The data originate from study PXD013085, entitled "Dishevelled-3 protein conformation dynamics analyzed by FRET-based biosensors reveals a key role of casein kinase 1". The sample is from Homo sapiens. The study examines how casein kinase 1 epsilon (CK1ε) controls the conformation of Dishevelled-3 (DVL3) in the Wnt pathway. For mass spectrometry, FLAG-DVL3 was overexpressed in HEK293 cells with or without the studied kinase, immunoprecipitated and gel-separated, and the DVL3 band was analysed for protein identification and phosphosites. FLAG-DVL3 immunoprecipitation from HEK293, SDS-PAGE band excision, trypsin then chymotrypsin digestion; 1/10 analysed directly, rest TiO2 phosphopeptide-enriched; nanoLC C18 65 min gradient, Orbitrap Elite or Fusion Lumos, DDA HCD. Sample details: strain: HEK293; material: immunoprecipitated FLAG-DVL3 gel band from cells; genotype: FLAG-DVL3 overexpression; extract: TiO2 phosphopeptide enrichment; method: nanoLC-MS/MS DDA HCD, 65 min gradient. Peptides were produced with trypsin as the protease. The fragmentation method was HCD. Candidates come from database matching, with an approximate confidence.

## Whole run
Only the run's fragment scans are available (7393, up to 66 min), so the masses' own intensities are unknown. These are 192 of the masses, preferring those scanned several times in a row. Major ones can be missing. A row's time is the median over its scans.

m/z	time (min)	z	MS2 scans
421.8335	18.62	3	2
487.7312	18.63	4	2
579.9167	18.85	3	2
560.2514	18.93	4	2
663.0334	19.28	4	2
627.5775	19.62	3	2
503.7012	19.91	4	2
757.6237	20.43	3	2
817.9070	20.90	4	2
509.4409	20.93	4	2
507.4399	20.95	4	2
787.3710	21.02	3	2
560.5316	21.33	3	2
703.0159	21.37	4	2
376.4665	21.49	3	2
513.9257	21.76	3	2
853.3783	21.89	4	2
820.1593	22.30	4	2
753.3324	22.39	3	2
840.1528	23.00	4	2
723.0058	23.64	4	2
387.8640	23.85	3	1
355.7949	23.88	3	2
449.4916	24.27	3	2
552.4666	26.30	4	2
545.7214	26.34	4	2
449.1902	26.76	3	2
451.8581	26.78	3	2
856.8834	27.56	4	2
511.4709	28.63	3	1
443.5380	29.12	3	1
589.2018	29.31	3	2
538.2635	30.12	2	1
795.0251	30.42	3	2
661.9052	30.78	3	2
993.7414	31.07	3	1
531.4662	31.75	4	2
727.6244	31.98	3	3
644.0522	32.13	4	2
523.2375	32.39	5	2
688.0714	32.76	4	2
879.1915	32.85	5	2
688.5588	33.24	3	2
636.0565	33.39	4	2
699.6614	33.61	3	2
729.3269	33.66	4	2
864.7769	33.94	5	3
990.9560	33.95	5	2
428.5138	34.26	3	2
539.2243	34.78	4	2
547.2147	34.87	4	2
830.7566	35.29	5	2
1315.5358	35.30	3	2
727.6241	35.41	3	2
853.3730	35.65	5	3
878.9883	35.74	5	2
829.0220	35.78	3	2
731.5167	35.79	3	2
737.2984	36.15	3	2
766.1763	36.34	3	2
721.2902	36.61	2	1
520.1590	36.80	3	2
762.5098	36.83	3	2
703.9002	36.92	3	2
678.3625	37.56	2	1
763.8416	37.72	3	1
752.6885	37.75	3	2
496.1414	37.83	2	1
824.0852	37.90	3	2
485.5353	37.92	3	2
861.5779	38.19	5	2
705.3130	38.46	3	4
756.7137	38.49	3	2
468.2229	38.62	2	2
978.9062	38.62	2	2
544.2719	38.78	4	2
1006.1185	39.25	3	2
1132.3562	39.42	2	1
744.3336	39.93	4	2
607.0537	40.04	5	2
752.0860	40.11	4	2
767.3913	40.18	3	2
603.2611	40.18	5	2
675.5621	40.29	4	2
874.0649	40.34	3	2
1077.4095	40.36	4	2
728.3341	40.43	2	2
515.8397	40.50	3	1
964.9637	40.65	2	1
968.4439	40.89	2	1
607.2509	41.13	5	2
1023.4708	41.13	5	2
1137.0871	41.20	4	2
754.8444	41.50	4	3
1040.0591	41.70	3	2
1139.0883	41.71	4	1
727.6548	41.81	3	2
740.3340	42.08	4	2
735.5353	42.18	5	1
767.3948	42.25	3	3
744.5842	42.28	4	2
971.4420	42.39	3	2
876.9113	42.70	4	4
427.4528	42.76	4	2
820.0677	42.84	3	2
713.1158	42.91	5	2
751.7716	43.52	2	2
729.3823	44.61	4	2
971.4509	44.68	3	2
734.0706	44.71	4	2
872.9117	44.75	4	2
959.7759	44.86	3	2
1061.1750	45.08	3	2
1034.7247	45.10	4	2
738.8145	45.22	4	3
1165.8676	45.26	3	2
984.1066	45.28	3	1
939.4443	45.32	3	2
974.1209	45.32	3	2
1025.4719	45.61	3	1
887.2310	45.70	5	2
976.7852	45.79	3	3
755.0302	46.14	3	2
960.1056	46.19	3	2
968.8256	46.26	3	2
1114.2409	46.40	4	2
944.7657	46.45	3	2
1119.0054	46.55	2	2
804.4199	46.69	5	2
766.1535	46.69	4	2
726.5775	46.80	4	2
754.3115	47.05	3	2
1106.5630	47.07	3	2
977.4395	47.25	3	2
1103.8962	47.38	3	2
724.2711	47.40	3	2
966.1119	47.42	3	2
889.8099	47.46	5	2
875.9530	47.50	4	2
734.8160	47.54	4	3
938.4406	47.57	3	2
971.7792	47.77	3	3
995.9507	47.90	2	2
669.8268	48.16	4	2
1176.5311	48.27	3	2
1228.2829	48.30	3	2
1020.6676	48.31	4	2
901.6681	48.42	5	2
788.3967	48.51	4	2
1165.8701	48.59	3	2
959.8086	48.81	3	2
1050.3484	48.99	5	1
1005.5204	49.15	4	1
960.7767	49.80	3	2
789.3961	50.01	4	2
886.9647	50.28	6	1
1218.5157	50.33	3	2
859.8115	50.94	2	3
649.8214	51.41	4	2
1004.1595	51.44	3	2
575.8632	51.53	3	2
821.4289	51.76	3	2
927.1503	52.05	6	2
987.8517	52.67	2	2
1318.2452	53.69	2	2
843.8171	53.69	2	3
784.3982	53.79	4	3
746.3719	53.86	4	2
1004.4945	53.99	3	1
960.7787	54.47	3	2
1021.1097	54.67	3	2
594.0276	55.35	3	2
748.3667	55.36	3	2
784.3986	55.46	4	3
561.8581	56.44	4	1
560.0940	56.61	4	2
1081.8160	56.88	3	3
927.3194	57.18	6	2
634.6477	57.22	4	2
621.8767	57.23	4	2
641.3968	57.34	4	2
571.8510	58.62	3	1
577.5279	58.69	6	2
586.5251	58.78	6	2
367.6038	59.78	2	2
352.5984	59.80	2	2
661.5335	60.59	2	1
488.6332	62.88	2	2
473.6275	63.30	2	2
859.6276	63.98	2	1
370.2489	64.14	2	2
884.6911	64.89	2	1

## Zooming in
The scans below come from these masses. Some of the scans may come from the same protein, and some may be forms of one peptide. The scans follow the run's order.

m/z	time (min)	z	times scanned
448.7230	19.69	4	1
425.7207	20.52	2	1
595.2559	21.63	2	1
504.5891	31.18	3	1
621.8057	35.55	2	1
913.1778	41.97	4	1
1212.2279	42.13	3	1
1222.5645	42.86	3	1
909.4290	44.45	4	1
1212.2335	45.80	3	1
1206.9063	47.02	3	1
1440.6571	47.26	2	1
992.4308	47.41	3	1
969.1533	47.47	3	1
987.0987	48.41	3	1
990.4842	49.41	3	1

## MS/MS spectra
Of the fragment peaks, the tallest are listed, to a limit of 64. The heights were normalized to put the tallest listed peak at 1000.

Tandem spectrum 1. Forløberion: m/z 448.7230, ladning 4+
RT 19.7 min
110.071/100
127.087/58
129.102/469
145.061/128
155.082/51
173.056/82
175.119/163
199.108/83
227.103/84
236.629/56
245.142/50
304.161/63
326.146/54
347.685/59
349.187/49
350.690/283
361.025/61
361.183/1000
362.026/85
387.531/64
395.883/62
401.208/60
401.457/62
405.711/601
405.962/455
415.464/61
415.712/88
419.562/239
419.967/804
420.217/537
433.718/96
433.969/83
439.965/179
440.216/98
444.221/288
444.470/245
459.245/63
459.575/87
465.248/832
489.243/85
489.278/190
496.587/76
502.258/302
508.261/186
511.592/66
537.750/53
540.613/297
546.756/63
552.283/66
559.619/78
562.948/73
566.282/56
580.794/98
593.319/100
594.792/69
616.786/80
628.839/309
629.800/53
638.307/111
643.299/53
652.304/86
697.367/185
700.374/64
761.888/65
Explained peaks: y_1 +R (175.119) | y_2 +E (304.161) | y_3 +G (361.183) | y_4 +K (489.278) | y_4++ (245.142) | y_11++ (593.319) | y_11+++ (395.883) | y_12++ +A (628.839) | y_12+++ (419.562) | y_13++ +H (697.367) | y_13+++ (465.248) | y_14++ +E (761.888) | y_14+++ (508.261) | y_15+++ +P (540.613) | y_15++++ (405.711) | y_16+++ +G (559.619) | y_16++++ (419.967) | b_2 +DG (173.056) | b_9++ (489.243) | b_10++ +N(-17.03) (537.750) | b_12++ +GT (616.786) | b_13++ +A (652.304) | y_4-NH3++ (236.629) | y_7-H2O (700.374) | y_7-H2O++ (350.690) | b_13-H2O++ (643.299) | a_2 (145.061) | p-H2O++++ (444.221) | p-NH3++++ (444.470) | int GP-CO (127.087) | int GP (155.082) | int PE-CO (199.108) | int PE (227.103) | immonium H (110.071) | y_15++++ M+1 (405.962) | y_16++++ M+1 (420.217)
Possible identities:
- DGPEHATRLN(-17.03)GTAKGER, favoured
Protein: Segment polarity protein dishevelled homolog DVL-3 (DVL3, Q92997), if the peptide is right

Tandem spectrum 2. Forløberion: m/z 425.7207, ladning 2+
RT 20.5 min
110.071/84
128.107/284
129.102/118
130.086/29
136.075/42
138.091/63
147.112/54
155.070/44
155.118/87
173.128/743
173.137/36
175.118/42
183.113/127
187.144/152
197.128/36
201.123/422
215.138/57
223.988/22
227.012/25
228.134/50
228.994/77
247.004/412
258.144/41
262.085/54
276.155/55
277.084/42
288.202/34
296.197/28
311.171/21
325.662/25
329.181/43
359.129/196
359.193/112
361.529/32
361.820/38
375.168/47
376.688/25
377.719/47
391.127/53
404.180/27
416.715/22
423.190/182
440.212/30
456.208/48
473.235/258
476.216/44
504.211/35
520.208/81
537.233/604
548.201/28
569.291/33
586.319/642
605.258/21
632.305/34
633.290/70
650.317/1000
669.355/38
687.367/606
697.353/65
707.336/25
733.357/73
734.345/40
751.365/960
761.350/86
Explained peaks: y_1 +K (147.112) | y_2 +E (276.155) | y_3 +M(+15.99) (423.190) | y_4 +N (537.233) | y_5 +L (650.317) | y_5++ (325.662) | y_6 +T (751.365) | b_2 +VT (201.123) | y_1-H2O (129.102) | y_1-NH3 (130.086) | y_2-H2O (258.144) | y_3-CH4SO (359.193) | y_4-CH4SO (473.235) | y_4-NH3 (520.208) | y_5-CH4SO (586.319) | y_5-H2O (632.305) | y_5-NH3 (633.290) | y_6-CH4SO (687.367) | y_6-H2O (733.357) | b_2-H2O (183.113) | b_3-H2O (296.197) | a_2 (173.128) | p-H2O++ (416.715) | int TL-CO (187.144) | int TL-H2O (197.128) | int TL (215.138) | int LN (228.134) | int NM(+15.99) (262.085) | int M(+15.99)E (277.084) | int TLN-H2O (311.171) | int TLN (329.181) | int LNM(+15.99) (375.168) | int NM(+15.99)E (391.127) | int TLNM(+15.99) (476.216) | int LNM(+15.99)E (504.211)
Possible identities:
- VTLNM(+15.99)EK, secure
Protein: Segment polarity protein dishevelled homolog DVL-3 (DVL3, Q92997) (or a close relative)

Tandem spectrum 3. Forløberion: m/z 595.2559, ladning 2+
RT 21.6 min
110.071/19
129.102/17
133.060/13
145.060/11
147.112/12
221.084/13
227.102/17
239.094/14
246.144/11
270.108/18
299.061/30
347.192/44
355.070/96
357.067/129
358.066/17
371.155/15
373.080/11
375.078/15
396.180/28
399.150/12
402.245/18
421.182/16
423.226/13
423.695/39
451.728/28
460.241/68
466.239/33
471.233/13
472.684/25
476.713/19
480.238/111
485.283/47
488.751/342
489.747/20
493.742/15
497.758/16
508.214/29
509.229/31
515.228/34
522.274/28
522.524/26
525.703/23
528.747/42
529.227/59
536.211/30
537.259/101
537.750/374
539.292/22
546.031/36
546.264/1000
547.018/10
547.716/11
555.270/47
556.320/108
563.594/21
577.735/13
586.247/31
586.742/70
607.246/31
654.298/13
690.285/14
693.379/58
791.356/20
Explained peaks: y_1 +N (133.060) | y_2 +L (246.144) | y_3 +R (402.245) | y_5 +AT(+79.97) (654.298) | y_6 +H (791.356) | y_6++ (396.180) | y_8++ +PE (509.229) | b_3 +DGP (270.108) | b_4 +E (399.150) | b_5 +H (536.211) | b_6 +A (607.246) | b_8++ +T(+79.97)R (472.684) | b_9++ +L (529.227) | y_4-H3PO4 (485.283) | y_5-H3PO4 (556.320) | y_6-H3PO4 (693.379) | y_6-H3PO4++ (347.192) | y_8-H3PO4++ (460.241) | y_9-H3PO4++ (488.751) | b_7-H3PO4 (690.285) | b_8-H3PO4++ (423.695) | b_9-H3PO4++ (480.238) | a_2 (145.060) | a_4 (371.155) | a_5 (508.214) | p-H3PO4++ (546.264) | p-H2O++ (586.247) | p-NH3++ (586.742) | int PE (227.102) | int GPEH (421.182) | immonium H (110.071)
Possible identities:
- DGPEHAT(+79.97)RLN, secure
Protein: Segment polarity protein dishevelled homolog DVL-3 (DVL3, Q92997)

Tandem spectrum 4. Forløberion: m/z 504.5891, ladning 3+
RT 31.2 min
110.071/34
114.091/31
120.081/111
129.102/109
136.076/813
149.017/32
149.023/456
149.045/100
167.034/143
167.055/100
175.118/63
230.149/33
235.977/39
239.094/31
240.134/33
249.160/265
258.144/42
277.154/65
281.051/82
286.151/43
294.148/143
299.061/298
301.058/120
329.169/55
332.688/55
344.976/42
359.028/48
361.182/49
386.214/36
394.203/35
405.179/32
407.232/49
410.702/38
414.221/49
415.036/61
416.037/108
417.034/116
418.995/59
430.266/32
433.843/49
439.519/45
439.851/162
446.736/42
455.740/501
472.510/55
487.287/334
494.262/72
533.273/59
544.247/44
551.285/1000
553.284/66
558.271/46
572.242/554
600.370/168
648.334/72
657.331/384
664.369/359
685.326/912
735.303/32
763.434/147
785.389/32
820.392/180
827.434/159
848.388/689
Explained peaks: y_2 +M(+15.99)K (294.148) | y_3 +I (407.232) | y_4 +S (494.262) | y_5 +G (551.285) | y_6 +I (664.369) | y_6++ (332.688) | y_7 +Y (827.434) | y_7++ (414.221) | b_2 +ER (286.151) | b_6 (572.242) | b_7 +I (685.326) | b_8 +Y (848.388) | y_1-H2O (129.102) | y_2-CH4SO (230.149) | y_4-CH4SO (430.266) | y_5-CH4SO (487.287) | y_5-H2O (533.273) | y_6-CH4SO (600.370) | y_7-CH4SO (763.434) | a_6 (544.247) | a_7 (657.331) | a_8 (820.392) | int IGS-H2O (240.134) | int IY-CO (249.160) | int IGS (258.144) | int IY (277.154) | int GSIM(+15.99) (405.179) | immonium Y (136.076)
Possible identities:
- ERGDGGIYIGSIM(+15.99)K, secure
Protein: Segment polarity protein dishevelled homolog DVL-3 (DVL3, Q92997) (or a close relative)

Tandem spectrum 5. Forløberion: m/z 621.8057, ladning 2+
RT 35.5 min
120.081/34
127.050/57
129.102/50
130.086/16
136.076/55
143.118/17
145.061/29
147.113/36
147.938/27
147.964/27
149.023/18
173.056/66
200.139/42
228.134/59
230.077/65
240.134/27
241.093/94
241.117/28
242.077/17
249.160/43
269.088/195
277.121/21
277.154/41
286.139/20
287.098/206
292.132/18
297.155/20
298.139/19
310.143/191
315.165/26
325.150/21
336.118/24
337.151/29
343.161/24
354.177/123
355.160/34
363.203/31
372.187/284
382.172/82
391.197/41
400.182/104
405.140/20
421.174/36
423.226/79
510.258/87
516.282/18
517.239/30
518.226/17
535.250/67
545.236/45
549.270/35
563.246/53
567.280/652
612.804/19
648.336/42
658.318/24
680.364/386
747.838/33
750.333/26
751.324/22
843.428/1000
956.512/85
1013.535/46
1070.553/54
Explained peaks: y_1 +K (147.113) | y_2 +M(+31.99) (310.143) | y_3 +I (423.226) | y_4 +S (510.258) | y_5 +G (567.280) | y_6 +I (680.364) | y_7 +Y (843.428) | y_8 +I (956.512) | y_9 +G (1013.535) | y_10 +G (1070.553) | b_2 +GD (173.056) | b_3 +G (230.077) | b_4 +G (287.098) | b_5 +I (400.182) | b_6 +Y (563.246) | y_1-H2O (129.102) | y_1-NH3 (130.086) | y_2-H2O (292.132) | y_5-H2O (549.270) | b_4-H2O (269.088) | b_5-H2O (382.172) | b_6-H2O (545.236) | b_7-H2O (658.318) | a_2 (145.061) | a_5 (372.187) | a_6 (535.250) | p-H2O++ (612.804) | int GGI (228.134) | int IY-CO (249.160) | int IM(+31.99) (277.121) | int IY (277.154) | int DGGI (343.161) | int GGIY (391.197) | int GSIM(+31.99) (421.174) | immonium Y (136.076)
Possible identities:
- GDGGIYIGSIM(+31.99)K, probable
Protein: Segment polarity protein dishevelled homolog DVL-3 (DVL3, Q92997) (or a close relative)

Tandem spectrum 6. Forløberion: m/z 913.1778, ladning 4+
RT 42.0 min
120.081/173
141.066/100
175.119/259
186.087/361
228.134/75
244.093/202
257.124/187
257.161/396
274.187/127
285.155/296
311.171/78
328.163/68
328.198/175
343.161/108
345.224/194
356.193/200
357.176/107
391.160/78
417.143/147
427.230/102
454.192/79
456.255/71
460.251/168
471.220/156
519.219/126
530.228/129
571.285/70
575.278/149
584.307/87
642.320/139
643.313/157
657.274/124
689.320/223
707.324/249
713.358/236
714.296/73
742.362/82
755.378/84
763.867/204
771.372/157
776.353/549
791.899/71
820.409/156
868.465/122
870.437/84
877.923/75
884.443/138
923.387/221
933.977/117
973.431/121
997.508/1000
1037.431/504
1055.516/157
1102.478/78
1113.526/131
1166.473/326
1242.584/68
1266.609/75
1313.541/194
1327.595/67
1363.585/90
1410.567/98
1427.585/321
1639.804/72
Explained peaks: y_1 +R (175.119) | y_2 +V (274.187) | y_3 +A (345.224) | y_4 +D (460.251) | y_5 +D (575.278) | y_6 +N (689.320) | y_7 +S (776.353) | y_8 +M(+15.99) (923.387) | y_9 +N (1037.431) | y_9++ (519.219) | y_10 +E (1166.473) | y_11 +F (1313.541) | y_11++ (657.274) | y_12 +N (1427.585) | y_12++ (714.296) | b_3 +GGA (186.087) | b_4 +V (285.155) | b_5 +A (356.193) | b_6 +A (427.230) | b_9 +DGR (755.378) | b_10 +I (868.465) | b_11 +E (997.508) | b_14 +PGD (1266.609) | b_15++ +M(+15.99) (707.324) | b_16++ +L (763.867) | b_17 +L (1639.804) | b_17++ (820.409) | b_18++ +Q (884.443) | b_19++ +V (933.977) | b_21++ +NE (1055.516) | y_2-NH3 (257.161) | y_3-NH3 (328.198) | y_9-CH4SO (973.431) | y_10-CH4SO (1102.478) | y_12-CH4SO (1363.585) | y_12-NH3 (1410.567) | int QV (228.134) | int NE (244.093) | int VNE (343.161) | int NEI (357.176) | int NFE (391.160) | int PGDM(+15.99) (417.143) | int GRIE (456.255) | int QVNE (471.220) | int PGDM(+15.99)L (530.228) | int PGDM(+15.99)LL (643.313) | immonium F (120.081)
Possible identities:
- GGAVAADGRIEPGDM(+15.99)LLQVNEINFENM(+15.99)SNDDAVR, secure
Protein: Segment polarity protein dishevelled homolog DVL-3 (DVL3, Q92997)

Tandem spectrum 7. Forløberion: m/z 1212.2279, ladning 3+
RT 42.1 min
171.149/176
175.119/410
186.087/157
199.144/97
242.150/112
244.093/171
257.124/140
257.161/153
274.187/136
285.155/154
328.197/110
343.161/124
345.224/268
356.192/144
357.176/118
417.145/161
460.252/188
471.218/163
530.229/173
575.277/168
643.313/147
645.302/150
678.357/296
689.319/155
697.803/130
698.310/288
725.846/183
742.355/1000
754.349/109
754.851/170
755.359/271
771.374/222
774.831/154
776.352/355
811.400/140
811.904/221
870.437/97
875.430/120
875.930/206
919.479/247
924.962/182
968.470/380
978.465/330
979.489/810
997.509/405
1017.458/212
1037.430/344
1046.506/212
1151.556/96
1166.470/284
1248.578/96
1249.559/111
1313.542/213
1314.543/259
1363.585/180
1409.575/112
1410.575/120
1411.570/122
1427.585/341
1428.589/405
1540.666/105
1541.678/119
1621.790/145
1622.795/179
Compared with scan 6, the neutral mass is about 15.02 Da lighter. The peaks in common include scan 6's y_4, y_5, y_6, y_7, y_9, y_10, y_11 and y_12.
Explained peaks: y_1 +R (175.119) | y_2 +V (274.187) | y_3 +A (345.224) | y_4 +D (460.252) | y_5 +D (575.277) | y_6 +N (689.319) | y_7 +S (776.352) | y_9 +NM(+15.99) (1037.430) | y_10 +E (1166.470) | y_11 +F (1313.542) | y_12 +N (1427.585) | y_13 +I (1540.666) | b_3 +GGA (186.087) | b_4 +V (285.155) | b_5 +A (356.192) | b_11 (997.509) | y_2-NH3 (257.161) | y_3-NH3 (328.197) | y_12-CH4SO (1363.585) | y_12-H2O (1409.575) | b_11-H2O (979.489) | int AVA (242.150) | int ADG (244.093) | int QVN(+0.98) (343.161) | int EIN (357.176) | y_11 M+1 (1314.543) | y_12-H2O M+1 (1410.575) | y_12-H2O M+2 (1411.570) | y_12 M+1 (1428.589) | y_13 M+1 (1541.678)
Possible identities:
- GGAVAADGRIEPGDMLLQVN(+0.98)EINFENM(+15.99)SNDDAVR, uncertain
- GGAVAADGRIEPGDMLLQ(+0.98)VNEINFENM(+15.99)SNDDAVR, outside chance
- GGAVAADGRIEPGDMLLQVNEINFENM(+15.99)SNDDAVR isolated at M+1, outside chance
A deamidated peptide is hard to tell from a heavier isotope of the unmodified one.
Protein: Segment polarity protein dishevelled homolog DVL-3 (DVL3, Q92997)

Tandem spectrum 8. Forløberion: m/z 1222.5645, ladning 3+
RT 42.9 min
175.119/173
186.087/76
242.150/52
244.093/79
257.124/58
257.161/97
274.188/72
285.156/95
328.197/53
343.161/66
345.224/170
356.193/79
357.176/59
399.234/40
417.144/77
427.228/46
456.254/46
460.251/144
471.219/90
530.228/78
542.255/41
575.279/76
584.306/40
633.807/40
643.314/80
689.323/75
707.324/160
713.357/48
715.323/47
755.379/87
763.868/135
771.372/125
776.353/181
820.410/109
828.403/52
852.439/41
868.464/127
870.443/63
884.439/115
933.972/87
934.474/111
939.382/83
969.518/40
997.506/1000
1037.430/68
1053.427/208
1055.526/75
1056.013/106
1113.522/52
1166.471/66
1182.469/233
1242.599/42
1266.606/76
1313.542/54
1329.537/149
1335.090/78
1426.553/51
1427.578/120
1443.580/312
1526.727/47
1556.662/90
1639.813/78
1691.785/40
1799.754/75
Compared with scan 6, the neutral mass is about 15.99 Da heavier. Recurring here: that scan's b_19++, y_1, y_2, y_3, y_4, y_5, y_6 and y_7. Moved by the same mass: that scan's y_8 to 939.382, y_9 to 1053.427, y_10 to 1182.469, y_11 to 1329.537, y_12 to 1443.580.
Explained peaks: y_1 +R (175.119) | y_2 +V (274.188) | y_3 +A (345.224) | y_4 +D (460.251) | y_5 +D (575.279) | y_6 +N (689.323) | y_7 +S (776.353) | y_8 +M(+31.99) (939.382) | y_9 +N (1053.427) | y_10 +E (1182.469) | y_11 +F (1329.537) | y_12 +N (1443.580) | y_13 +I (1556.662) | y_15 +NE (1799.754) | y_23++ (1335.090) | b_3 +GGA (186.087) | b_4 +V (285.156) | b_5 +A (356.193) | b_6 +A (427.228) | b_7 +D (542.255) | b_9 +GR (755.379) | b_10 +I (868.464) | b_11 +E (997.506) | b_14 +PGD (1266.606) | b_14++ (633.807) | b_15++ +M(+15.99) (707.324) | b_16 +L (1526.727) | b_16++ (763.868) | b_17 +L (1639.813) | b_17++ (820.410) | b_18++ +Q (884.439) | b_19++ +V (933.972) | y_2-NH3 (257.161) | y_3-NH3 (328.197) | y_12-NH3 (1426.553) | a_6 (399.234) | int LQ (242.150) | int NE (244.093) | int VNE (343.161) | int NEI (357.176) | int PGDM(+15.99) (417.144) | int GRIE (456.254) | int QVNE (471.219) | int PGDM(+15.99)L (530.228) | int PGDM(+15.99)LL (643.314) | b_19++ M+1 (934.474)
Possible identities:
- GGAVAADGRIEPGDM(+15.99)LLQVNEINFENM(+31.99)SNDDAVR, probable
Protein: Segment polarity protein dishevelled homolog DVL-3 (DVL3, Q92997)

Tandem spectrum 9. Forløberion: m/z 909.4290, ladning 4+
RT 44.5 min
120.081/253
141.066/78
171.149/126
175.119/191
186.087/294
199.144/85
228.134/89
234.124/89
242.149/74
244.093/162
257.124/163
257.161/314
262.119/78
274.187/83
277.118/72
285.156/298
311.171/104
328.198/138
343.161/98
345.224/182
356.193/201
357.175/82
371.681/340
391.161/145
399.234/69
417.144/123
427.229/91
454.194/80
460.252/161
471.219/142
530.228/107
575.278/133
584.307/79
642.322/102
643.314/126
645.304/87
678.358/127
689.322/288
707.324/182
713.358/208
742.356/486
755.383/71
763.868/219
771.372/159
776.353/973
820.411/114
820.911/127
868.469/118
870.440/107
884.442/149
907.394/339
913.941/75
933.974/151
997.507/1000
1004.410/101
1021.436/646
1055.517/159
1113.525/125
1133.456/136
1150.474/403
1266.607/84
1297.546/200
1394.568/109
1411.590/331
Explained peaks: y_1 +R (175.119) | y_2 +V (274.187) | y_3 +A (345.224) | y_4 +D (460.252) | y_5 +D (575.278) | y_6 +N (689.322) | y_7 +S (776.353) | y_8 +M (907.394) | y_9 +N (1021.436) | y_10 +E (1150.474) | y_11 +F (1297.546) | y_12 +N (1411.590) | b_3 +GGA (186.087) | b_4 +V (285.156) | b_5 +A (356.193) | b_6 +A (427.229) | b_9 +DGR (755.383) | b_10 +I (868.469) | b_11 +E (997.507) | b_14 +PGD (1266.607) | b_15++ +M(+15.99) (707.324) | b_16++ +L (763.868) | b_17++ +L (820.411) | b_18++ +Q (884.442) | b_19++ +V (933.974) | b_21++ +NE (1055.517) | y_2-NH3 (257.161) | y_3-NH3 (328.198) | y_9-NH3 (1004.410) | y_10-NH3 (1133.456) | y_12-NH3 (1394.568) | a_6 (399.234) | int QV (228.134) | int NF-CO (234.124) | int LQ (242.149) | int NE (244.093) | int NF (262.119) | int FE (277.118) | int VNE (343.161) | int NEI (357.175) | int NFE (391.161) | int PGDM(+15.99) (417.144) | int QVNE (471.219) | int PGDM(+15.99)L (530.228) | int PGDM(+15.99)LL (643.314) | immonium F (120.081) | b_17++ M+1 (820.911)
Possible identities:
- GGAVAADGRIEPGDM(+15.99)LLQVNEINFENMSNDDAVR isolated at M+1, probable
Protein: Segment polarity protein dishevelled homolog DVL-3 (DVL3, Q92997)

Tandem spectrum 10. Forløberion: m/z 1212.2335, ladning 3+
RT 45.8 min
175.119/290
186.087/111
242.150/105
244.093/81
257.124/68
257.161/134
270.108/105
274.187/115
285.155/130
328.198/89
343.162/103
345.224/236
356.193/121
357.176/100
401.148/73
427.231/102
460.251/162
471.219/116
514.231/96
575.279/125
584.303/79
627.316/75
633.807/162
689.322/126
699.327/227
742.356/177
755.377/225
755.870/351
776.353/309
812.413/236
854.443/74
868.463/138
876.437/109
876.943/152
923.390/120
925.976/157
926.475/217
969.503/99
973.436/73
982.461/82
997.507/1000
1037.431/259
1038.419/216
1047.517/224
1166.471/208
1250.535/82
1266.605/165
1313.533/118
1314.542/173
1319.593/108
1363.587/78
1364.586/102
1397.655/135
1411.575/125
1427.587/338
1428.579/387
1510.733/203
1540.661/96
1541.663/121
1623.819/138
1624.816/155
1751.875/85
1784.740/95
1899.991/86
Against scan 6, this peptide measures about 15.00 Da lighter. The peaks in common include scan 6's y_4, y_5, y_6, y_7, y_8, y_9, y_10 and y_11.
Explained peaks: y_1 +R (175.119) | y_2 +V (274.187) | y_3 +A (345.224) | y_4 +D (460.251) | y_5 +D (575.279) | y_6 +N (689.322) | y_7 +S (776.353) | y_8 +M(+15.99) (923.390) | y_9 +N (1037.431) | y_10 +E (1166.471) | y_11 +F (1313.533) | y_12 +N(+0.98) (1428.579) | y_13 +I (1541.663) | y_15 +NE (1784.740) | y_23++ (1319.593) | b_3 +GGA (186.087) | b_4 +V (285.155) | b_5 +A (356.193) | b_6 +A (427.231) | b_9 +DGR (755.377) | b_10 +I (868.463) | b_11 +E (997.507) | b_14 +PGD (1266.605) | b_14++ (633.807) | b_15 +M (1397.655) | b_15++ (699.327) | b_16 +L (1510.733) | b_16++ (755.870) | b_17 +L (1623.819) | b_17++ (812.413) | b_18 +Q (1751.875) | b_18++ (876.437) | b_19++ +V (925.976) | b_21++ +NE (1047.517) | y_2-NH3 (257.161) | y_3-NH3 (328.198) | y_9-CH4SO (973.436) | int LQ (242.150) | int NE (244.093) | int PGD (270.108) | int VNE (343.162) | int NEI (357.176) | int PGDM (401.148) | int QVNE (471.219) | int PGDML (514.231) | int PGDMLL (627.316) | b_18++ M+1 (876.943) | b_19++ M+1 (926.475) | y_11 M+1 (1314.542) | b_17 M+1 (1624.816)
Possible identities:
- GGAVAADGRIEPGDMLLQVNEIN(+0.98)FENM(+15.99)SNDDAVR, favoured
- GGAVAADGRIEPGDMLLQVN(+0.98)EINFENM(+15.99)SNDDAVR, outside chance
- GGAVAADGRIEPGDMLLQVNEINFENM(+15.99)SNDDAVR isolated at M+1, outside chance
Protein: Segment polarity protein dishevelled homolog DVL-3 (DVL3, Q92997)

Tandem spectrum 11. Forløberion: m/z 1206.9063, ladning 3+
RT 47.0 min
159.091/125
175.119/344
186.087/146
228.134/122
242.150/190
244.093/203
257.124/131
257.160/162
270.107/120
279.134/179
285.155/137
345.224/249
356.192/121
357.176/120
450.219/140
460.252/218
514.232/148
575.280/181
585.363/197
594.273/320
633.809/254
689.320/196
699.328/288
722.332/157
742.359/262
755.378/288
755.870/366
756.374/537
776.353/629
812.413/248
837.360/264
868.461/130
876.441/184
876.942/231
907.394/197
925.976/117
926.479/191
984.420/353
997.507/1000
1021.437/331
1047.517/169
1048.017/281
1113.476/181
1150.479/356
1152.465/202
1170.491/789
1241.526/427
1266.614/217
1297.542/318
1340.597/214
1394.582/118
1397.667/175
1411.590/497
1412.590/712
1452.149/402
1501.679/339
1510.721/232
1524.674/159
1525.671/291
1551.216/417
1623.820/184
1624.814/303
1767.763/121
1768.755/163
Explained peaks: y_1 +R (175.119) | y_3 +AV (345.224) | y_4 +D (460.252) | y_5 +D (575.280) | y_6 +N (689.320) | y_7 +S (776.353) | y_8 +M (907.394) | y_9 +N (1021.437) | y_10 +E (1150.479) | y_11 +F (1297.542) | y_12 +N (1411.590) | y_13 +I (1524.674) | y_15 +NE (1767.763) | b_3 +GGA (186.087) | b_4 +V (285.155) | b_5 +A (356.192) | b_9 (755.378) | b_10 +I (868.461) | b_11 +E (997.507) | b_14 +PGD (1266.614) | b_14++ (633.809) | b_15++ +M (699.328) | b_16 +L (1510.721) | b_16++ (755.870) | b_17 +L (1623.820) | b_17++ (812.413) | b_18++ +Q (876.441) | b_19++ +V (925.976) | b_21++ +NE (1047.517) | y_2-NH3 (257.160) | y_5-H2O++ (279.134) | int QV (228.134) | int LQ (242.150) | int NE (244.093) | int PGD (270.107) | int NEI (357.176) | int PGDML (514.232) | b_16++ M+1 (756.374) | b_18++ M+1 (876.942) | b_19++ M+1 (926.479) | b_21++ M+1 (1048.017) | y_12 M+1 (1412.590) | y_13 M+1 (1525.671) | b_17 M+1 (1624.814) | y_15 M+1 (1768.755)
Possible identities:
- GGAVAADGRIEPGDMLLQVNEINFENMSNDDAVR isolated at M+1, probable
Protein: Segment polarity protein dishevelled homolog DVL-3 (DVL3, Q92997)

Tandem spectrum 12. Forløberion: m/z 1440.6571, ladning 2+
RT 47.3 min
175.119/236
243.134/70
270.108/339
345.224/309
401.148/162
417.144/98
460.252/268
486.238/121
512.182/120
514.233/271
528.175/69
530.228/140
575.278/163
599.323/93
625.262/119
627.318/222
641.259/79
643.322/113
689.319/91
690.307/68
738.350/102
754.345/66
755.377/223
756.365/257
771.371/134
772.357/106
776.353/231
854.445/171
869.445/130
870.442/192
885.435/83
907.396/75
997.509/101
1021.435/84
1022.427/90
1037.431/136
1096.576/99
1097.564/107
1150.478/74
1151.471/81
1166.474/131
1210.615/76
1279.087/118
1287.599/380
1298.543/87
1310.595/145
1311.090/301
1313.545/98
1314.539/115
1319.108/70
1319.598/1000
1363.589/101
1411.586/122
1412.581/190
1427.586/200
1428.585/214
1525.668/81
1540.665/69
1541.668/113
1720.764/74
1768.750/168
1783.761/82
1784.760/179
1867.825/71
Explained peaks: y_1 +R (175.119) | y_3 +AV (345.224) | y_4 +D (460.252) | y_5 +D (575.278) | y_6 +N (689.319) | y_7 +S (776.353) | y_9 +NM(+15.99) (1037.431) | y_10 +E (1166.474) | y_11 +F (1313.545) | y_12 +N (1427.586) | y_13 +I (1540.665) | y_23++ (1319.598) | b_2 +IE (243.134) | b_7 (756.365) | b_8 +L (869.445) | b_9 +Q (997.509) | b_10 +V (1096.576) | y_12-CH4SO (1363.589) | y_23-CH4SO++ (1287.599) | y_23-H2O++ (1310.595) | y_23-NH3++ (1311.090) | b_6-H2O (625.262) | b_7-H2O (738.350) | int PGD (270.108) | int PGDM (401.148) | int PGDML (514.233) | int PGDMLL (627.318) | y_11 M+1 (1314.539) | y_12 M+1 (1428.585) | y_13 M+1 (1541.668)
Possible identities:
- IEPGDMLLQVN(+0.98)EINFENM(+15.99)SNDDAVR, outside chance
- IEPGDMLLQVNEIN(+0.98)FENM(+15.99)SNDDAVR, outside chance
- IEPGDMLLQVNEINFENM(+15.99)SNDDAVR isolated at M+1, outside chance
Protein: Segment polarity protein dishevelled homolog DVL-3 (DVL3, Q92997)

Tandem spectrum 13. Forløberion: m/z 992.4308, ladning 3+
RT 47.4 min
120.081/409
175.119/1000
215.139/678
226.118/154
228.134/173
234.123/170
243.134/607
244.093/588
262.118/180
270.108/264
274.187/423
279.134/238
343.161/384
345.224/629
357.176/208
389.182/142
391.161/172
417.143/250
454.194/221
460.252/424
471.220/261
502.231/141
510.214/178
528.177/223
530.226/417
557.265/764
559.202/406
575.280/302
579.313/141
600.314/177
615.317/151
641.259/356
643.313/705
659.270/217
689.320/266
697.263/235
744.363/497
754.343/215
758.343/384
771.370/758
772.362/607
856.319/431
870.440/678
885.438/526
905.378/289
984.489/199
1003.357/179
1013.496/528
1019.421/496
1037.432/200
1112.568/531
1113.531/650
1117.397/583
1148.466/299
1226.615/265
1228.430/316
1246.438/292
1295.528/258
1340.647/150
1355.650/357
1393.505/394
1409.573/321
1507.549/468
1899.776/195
Compared with scan 6, the neutral mass is about 674.41 Da lighter. The peaks in common include scan 6's y_1, y_2, y_3, y_4, y_5 and y_6.
Explained peaks: y_1 +R (175.119) | y_2 +V (274.187) | y_3 +A (345.224) | y_4 +D (460.252) | y_5 +D (575.280) | y_6 +N (689.320) | y_7 +S(+79.97) (856.319) | y_8 +M(+15.99) (1003.357) | y_9 +N (1117.397) | y_9++ (559.202) | y_10 +E (1246.438) | y_11 +F (1393.505) | y_11++ (697.263) | y_12 +N (1507.549) | b_2 +IE (243.134) | b_6 (659.270) | b_7 +L (772.362) | b_8 +L (885.438) | b_9 +Q (1013.496) | b_10 +V (1112.568) | b_11 +N (1226.615) | b_12 +E (1355.650) | y_5-H2O (557.265) | y_5-H2O++ (279.134) | y_7-H3PO4 (758.343) | y_8-H3PO4 (905.378) | y_9-H3PO4 (1019.421) | y_9-H3PO4++ (510.214) | y_10-H3PO4 (1148.466) | y_10-H2O (1228.430) | y_11-H3PO4 (1295.528) | y_12-H3PO4 (1409.573) | b_6-H2O (641.259) | b_7-H2O (754.343) | a_2 (215.139) | a_7 (744.363) | int QV (228.134) | int NF-CO (234.123) | int NE (244.093) | int NF (262.118) | int PGD (270.108) | int VNE (343.161) | int NEI (357.176) | int NFE (391.161) | int PGDM(+15.99) (417.143) | int QVNE (471.220) | int PGDM(+15.99)L (530.226) | int PGDM(+15.99)LL (643.313) | immonium F (120.081)
Possible identities:
- IEPGDM(+15.99)LLQVNEINFENM(+15.99)S(+79.97)NDDAVR, secure
Protein: Segment polarity protein dishevelled homolog DVL-3 (DVL3, Q92997)

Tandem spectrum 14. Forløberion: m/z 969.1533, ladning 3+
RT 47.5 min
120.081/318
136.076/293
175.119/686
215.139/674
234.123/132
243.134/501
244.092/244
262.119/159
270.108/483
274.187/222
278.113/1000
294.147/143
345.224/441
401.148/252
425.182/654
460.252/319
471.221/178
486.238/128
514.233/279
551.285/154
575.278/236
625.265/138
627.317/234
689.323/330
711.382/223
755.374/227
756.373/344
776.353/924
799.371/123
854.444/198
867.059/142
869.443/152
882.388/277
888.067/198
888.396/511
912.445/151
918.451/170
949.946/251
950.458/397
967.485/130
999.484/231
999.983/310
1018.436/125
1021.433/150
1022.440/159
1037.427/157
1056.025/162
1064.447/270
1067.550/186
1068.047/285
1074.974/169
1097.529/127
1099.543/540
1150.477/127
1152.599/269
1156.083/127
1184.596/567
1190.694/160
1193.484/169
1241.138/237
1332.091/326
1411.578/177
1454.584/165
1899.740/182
Explained peaks: y_2 +M(+15.99)K (294.147) | y_5 +GSI (551.285) | y_14++ (756.373) | y_18++ (949.946) | y_19++ +V (999.484) | y_20++ +I (1056.025) | y_21++ +S (1099.543) | y_22++ +I (1156.083) | y_23++ +G (1184.596) | y_24++ +L (1241.138) | b_2 +YN (278.113) | b_3 +F (425.182) | y_19-CH4SO++ (967.485) | y_23-CH4SO++ (1152.599) | immonium F (120.081) | immonium Y (136.076) | y_19++ M+1 (999.983)
Possible identities:
- YNFLGISIVGQSN(+0.98)ERGDGGIYIGSIM(+15.99)K, favoured
- YNFLGISIVGQ(+0.98)SNERGDGGIYIGSIM(+15.99)K, outside chance
Too few site-determining ions to place the modification firmly.
Protein: Segment polarity protein dishevelled homolog DVL-3 (DVL3, Q92997) (or a close relative)

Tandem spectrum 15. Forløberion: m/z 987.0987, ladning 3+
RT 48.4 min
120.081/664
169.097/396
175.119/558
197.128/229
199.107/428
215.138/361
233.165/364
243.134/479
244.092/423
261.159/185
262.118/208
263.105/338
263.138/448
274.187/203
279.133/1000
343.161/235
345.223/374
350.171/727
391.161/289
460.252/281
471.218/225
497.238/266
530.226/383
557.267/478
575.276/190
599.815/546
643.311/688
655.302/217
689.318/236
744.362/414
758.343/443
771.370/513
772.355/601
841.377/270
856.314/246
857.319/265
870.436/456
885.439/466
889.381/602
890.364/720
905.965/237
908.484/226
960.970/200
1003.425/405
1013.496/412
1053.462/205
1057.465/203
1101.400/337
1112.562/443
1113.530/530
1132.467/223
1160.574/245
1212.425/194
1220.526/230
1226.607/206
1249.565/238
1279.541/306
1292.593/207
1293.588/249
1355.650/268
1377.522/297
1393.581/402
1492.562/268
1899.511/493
Relative to scan 13, the neutral mass is about 16.00 Da lighter. The peaks in common include scan 13's b_12, y_1, y_2, y_3, y_4, y_5, y_6 and y_7. Moved by the same mass: that scan's y_9 to 1101.400, y_11 to 1377.522.
Explained peaks: y_1 +R (175.119) | y_2 +V (274.187) | y_3 +A (345.223) | y_4 +D (460.252) | y_5 +D (575.276) | y_6 +N (689.318) | y_7 +S(+79.97) (856.314) | y_9 +NM (1101.400) | y_11 +FE (1377.522) | b_2 +IE (243.134) | b_7 (772.355) | b_8 +L (885.439) | b_9 +Q (1013.496) | b_10 +V (1112.562) | b_11 +N (1226.607) | b_12 +E (1355.650) | y_5-H2O (557.267) | y_5-H2O++ (279.133) | y_7-H3PO4 (758.343) | y_8-H3PO4 (889.381) | y_9-H3PO4 (1003.425) | y_10-H3PO4 (1132.467) | y_10-H2O (1212.425) | y_11-H3PO4 (1279.541) | y_12-H3PO4 (1393.581) | a_2 (215.138) | a_7 (744.362) | int NE (244.092) | int NF (262.118) | int VNE (343.161) | int NFE (391.161) | int QVNE (471.218) | int PGDM(+15.99)L (530.226) | int PGDM(+15.99)LL (643.311) | immonium F (120.081) | y_7 M+1 (857.319)
Possible identities:
- IEPGDM(+15.99)LLQVNEINFENMS(+79.97)NDDAVR, secure
Protein: Segment polarity protein dishevelled homolog DVL-3 (DVL3, Q92997)

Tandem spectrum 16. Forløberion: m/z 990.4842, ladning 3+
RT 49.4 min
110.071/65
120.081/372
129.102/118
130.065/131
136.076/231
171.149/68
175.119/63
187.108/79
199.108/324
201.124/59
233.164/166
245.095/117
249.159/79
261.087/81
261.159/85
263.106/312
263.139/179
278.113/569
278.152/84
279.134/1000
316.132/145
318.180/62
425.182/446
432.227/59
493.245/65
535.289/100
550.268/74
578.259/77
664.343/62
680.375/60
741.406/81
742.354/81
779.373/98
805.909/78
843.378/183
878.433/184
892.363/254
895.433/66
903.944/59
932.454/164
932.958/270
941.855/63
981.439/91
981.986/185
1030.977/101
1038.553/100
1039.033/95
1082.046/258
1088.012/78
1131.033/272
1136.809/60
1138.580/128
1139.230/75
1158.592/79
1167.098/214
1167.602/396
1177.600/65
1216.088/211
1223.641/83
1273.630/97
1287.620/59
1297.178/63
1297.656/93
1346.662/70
Explained peaks: y_2 +MK (278.152) | y_5 +GSI (535.289) | y_10 (1038.553) | y_18++ (981.439) | y_19++ +V (1030.977) | y_21++ +SI (1131.033) | y_23++ +GI (1216.088) | b_2 +YN (278.113) | b_3 +F (425.182) | y_1-H2O (129.102) | y_17-H3PO4++ (903.944) | y_18-H3PO4++ (932.454) | y_19-H3PO4++ (981.986) | y_21-H3PO4++ (1082.046) | y_22-H3PO4++ (1138.580) | y_23-H3PO4++ (1167.098) | y_24-H3PO4++ (1223.641) | b_2-NH3 (261.087) | b_5-NH3 (578.259) | int FLG (318.180) | immonium F (120.081) | immonium Y (136.076) | y_18-H3PO4++ M+1 (932.958) | y_23-H3PO4++ M+1 (1167.602)
Possible identities:
- YNFLGISIVGQS(+79.97)NERGDGGIYIGSIMK isolated at M+1, probable
Protein: Segment polarity protein dishevelled homolog DVL-3 (DVL3, Q92997) (or a close relative)

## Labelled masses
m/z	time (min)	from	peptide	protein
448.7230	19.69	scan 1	DGPEHATRLN(-17.03)GTAKGER (uncertain)	DVL3, if the peptide is right
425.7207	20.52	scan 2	VTLNM(+15.99)EK	DVL3 (or a close relative)
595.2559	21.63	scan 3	DGPEHAT(+79.97)RLN	DVL3
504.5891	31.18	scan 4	ERGDGGIYIGSIM(+15.99)K	DVL3 (or a close relative)
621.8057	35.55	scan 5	GDGGIYIGSIM(+31.99)K	DVL3 (or a close relative)
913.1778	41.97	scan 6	GGAVAADGRIEPGDM(+15.99)LLQVNEINFENM(+15.99)SNDDAVR	DVL3
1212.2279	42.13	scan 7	GGAVAADGRIEPGDMLLQVN(+0.98)EINFENM(+15.99)SNDDAVR (uncertain)	DVL3
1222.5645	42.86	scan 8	GGAVAADGRIEPGDM(+15.99)LLQVNEINFENM(+31.99)SNDDAVR	DVL3
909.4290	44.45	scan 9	GGAVAADGRIEPGDM(+15.99)LLQVNEINFENMSNDDAVR isolated at M+1	DVL3
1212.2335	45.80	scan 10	GGAVAADGRIEPGDMLLQVNEIN(+0.98)FENM(+15.99)SNDDAVR (modification uncertain)	DVL3
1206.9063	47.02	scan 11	GGAVAADGRIEPGDMLLQVNEINFENMSNDDAVR isolated at M+1	DVL3
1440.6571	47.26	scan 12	IEPGDMLLQVN(+0.98)EINFENM(+15.99)SNDDAVR (modification uncertain)	DVL3
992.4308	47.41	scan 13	IEPGDM(+15.99)LLQVNEINFENM(+15.99)S(+79.97)NDDAVR	DVL3
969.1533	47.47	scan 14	YNFLGISIVGQSN(+0.98)ERGDGGIYIGSIM(+15.99)K (site uncertain)	DVL3 (or a close relative)
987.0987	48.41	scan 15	IEPGDM(+15.99)LLQVNEINFENMS(+79.97)NDDAVR	DVL3
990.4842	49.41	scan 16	YNFLGISIVGQS(+79.97)NERGDGGIYIGSIMK isolated at M+1	DVL3 (or a close relative)

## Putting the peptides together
- Scans 2, 3, 4, 5, 6, 7, 8, 9, 10, 11, 12, 13, 14, 15 and 16: 7 peptides of Segment polarity protein dishevelled homolog DVL-3 (DVL3, Q92997). These scans cover residues 150-159 and 250-317 of its 716 residues. 4 of the peptides could also come from a close relative. Scan 1 may belong here too.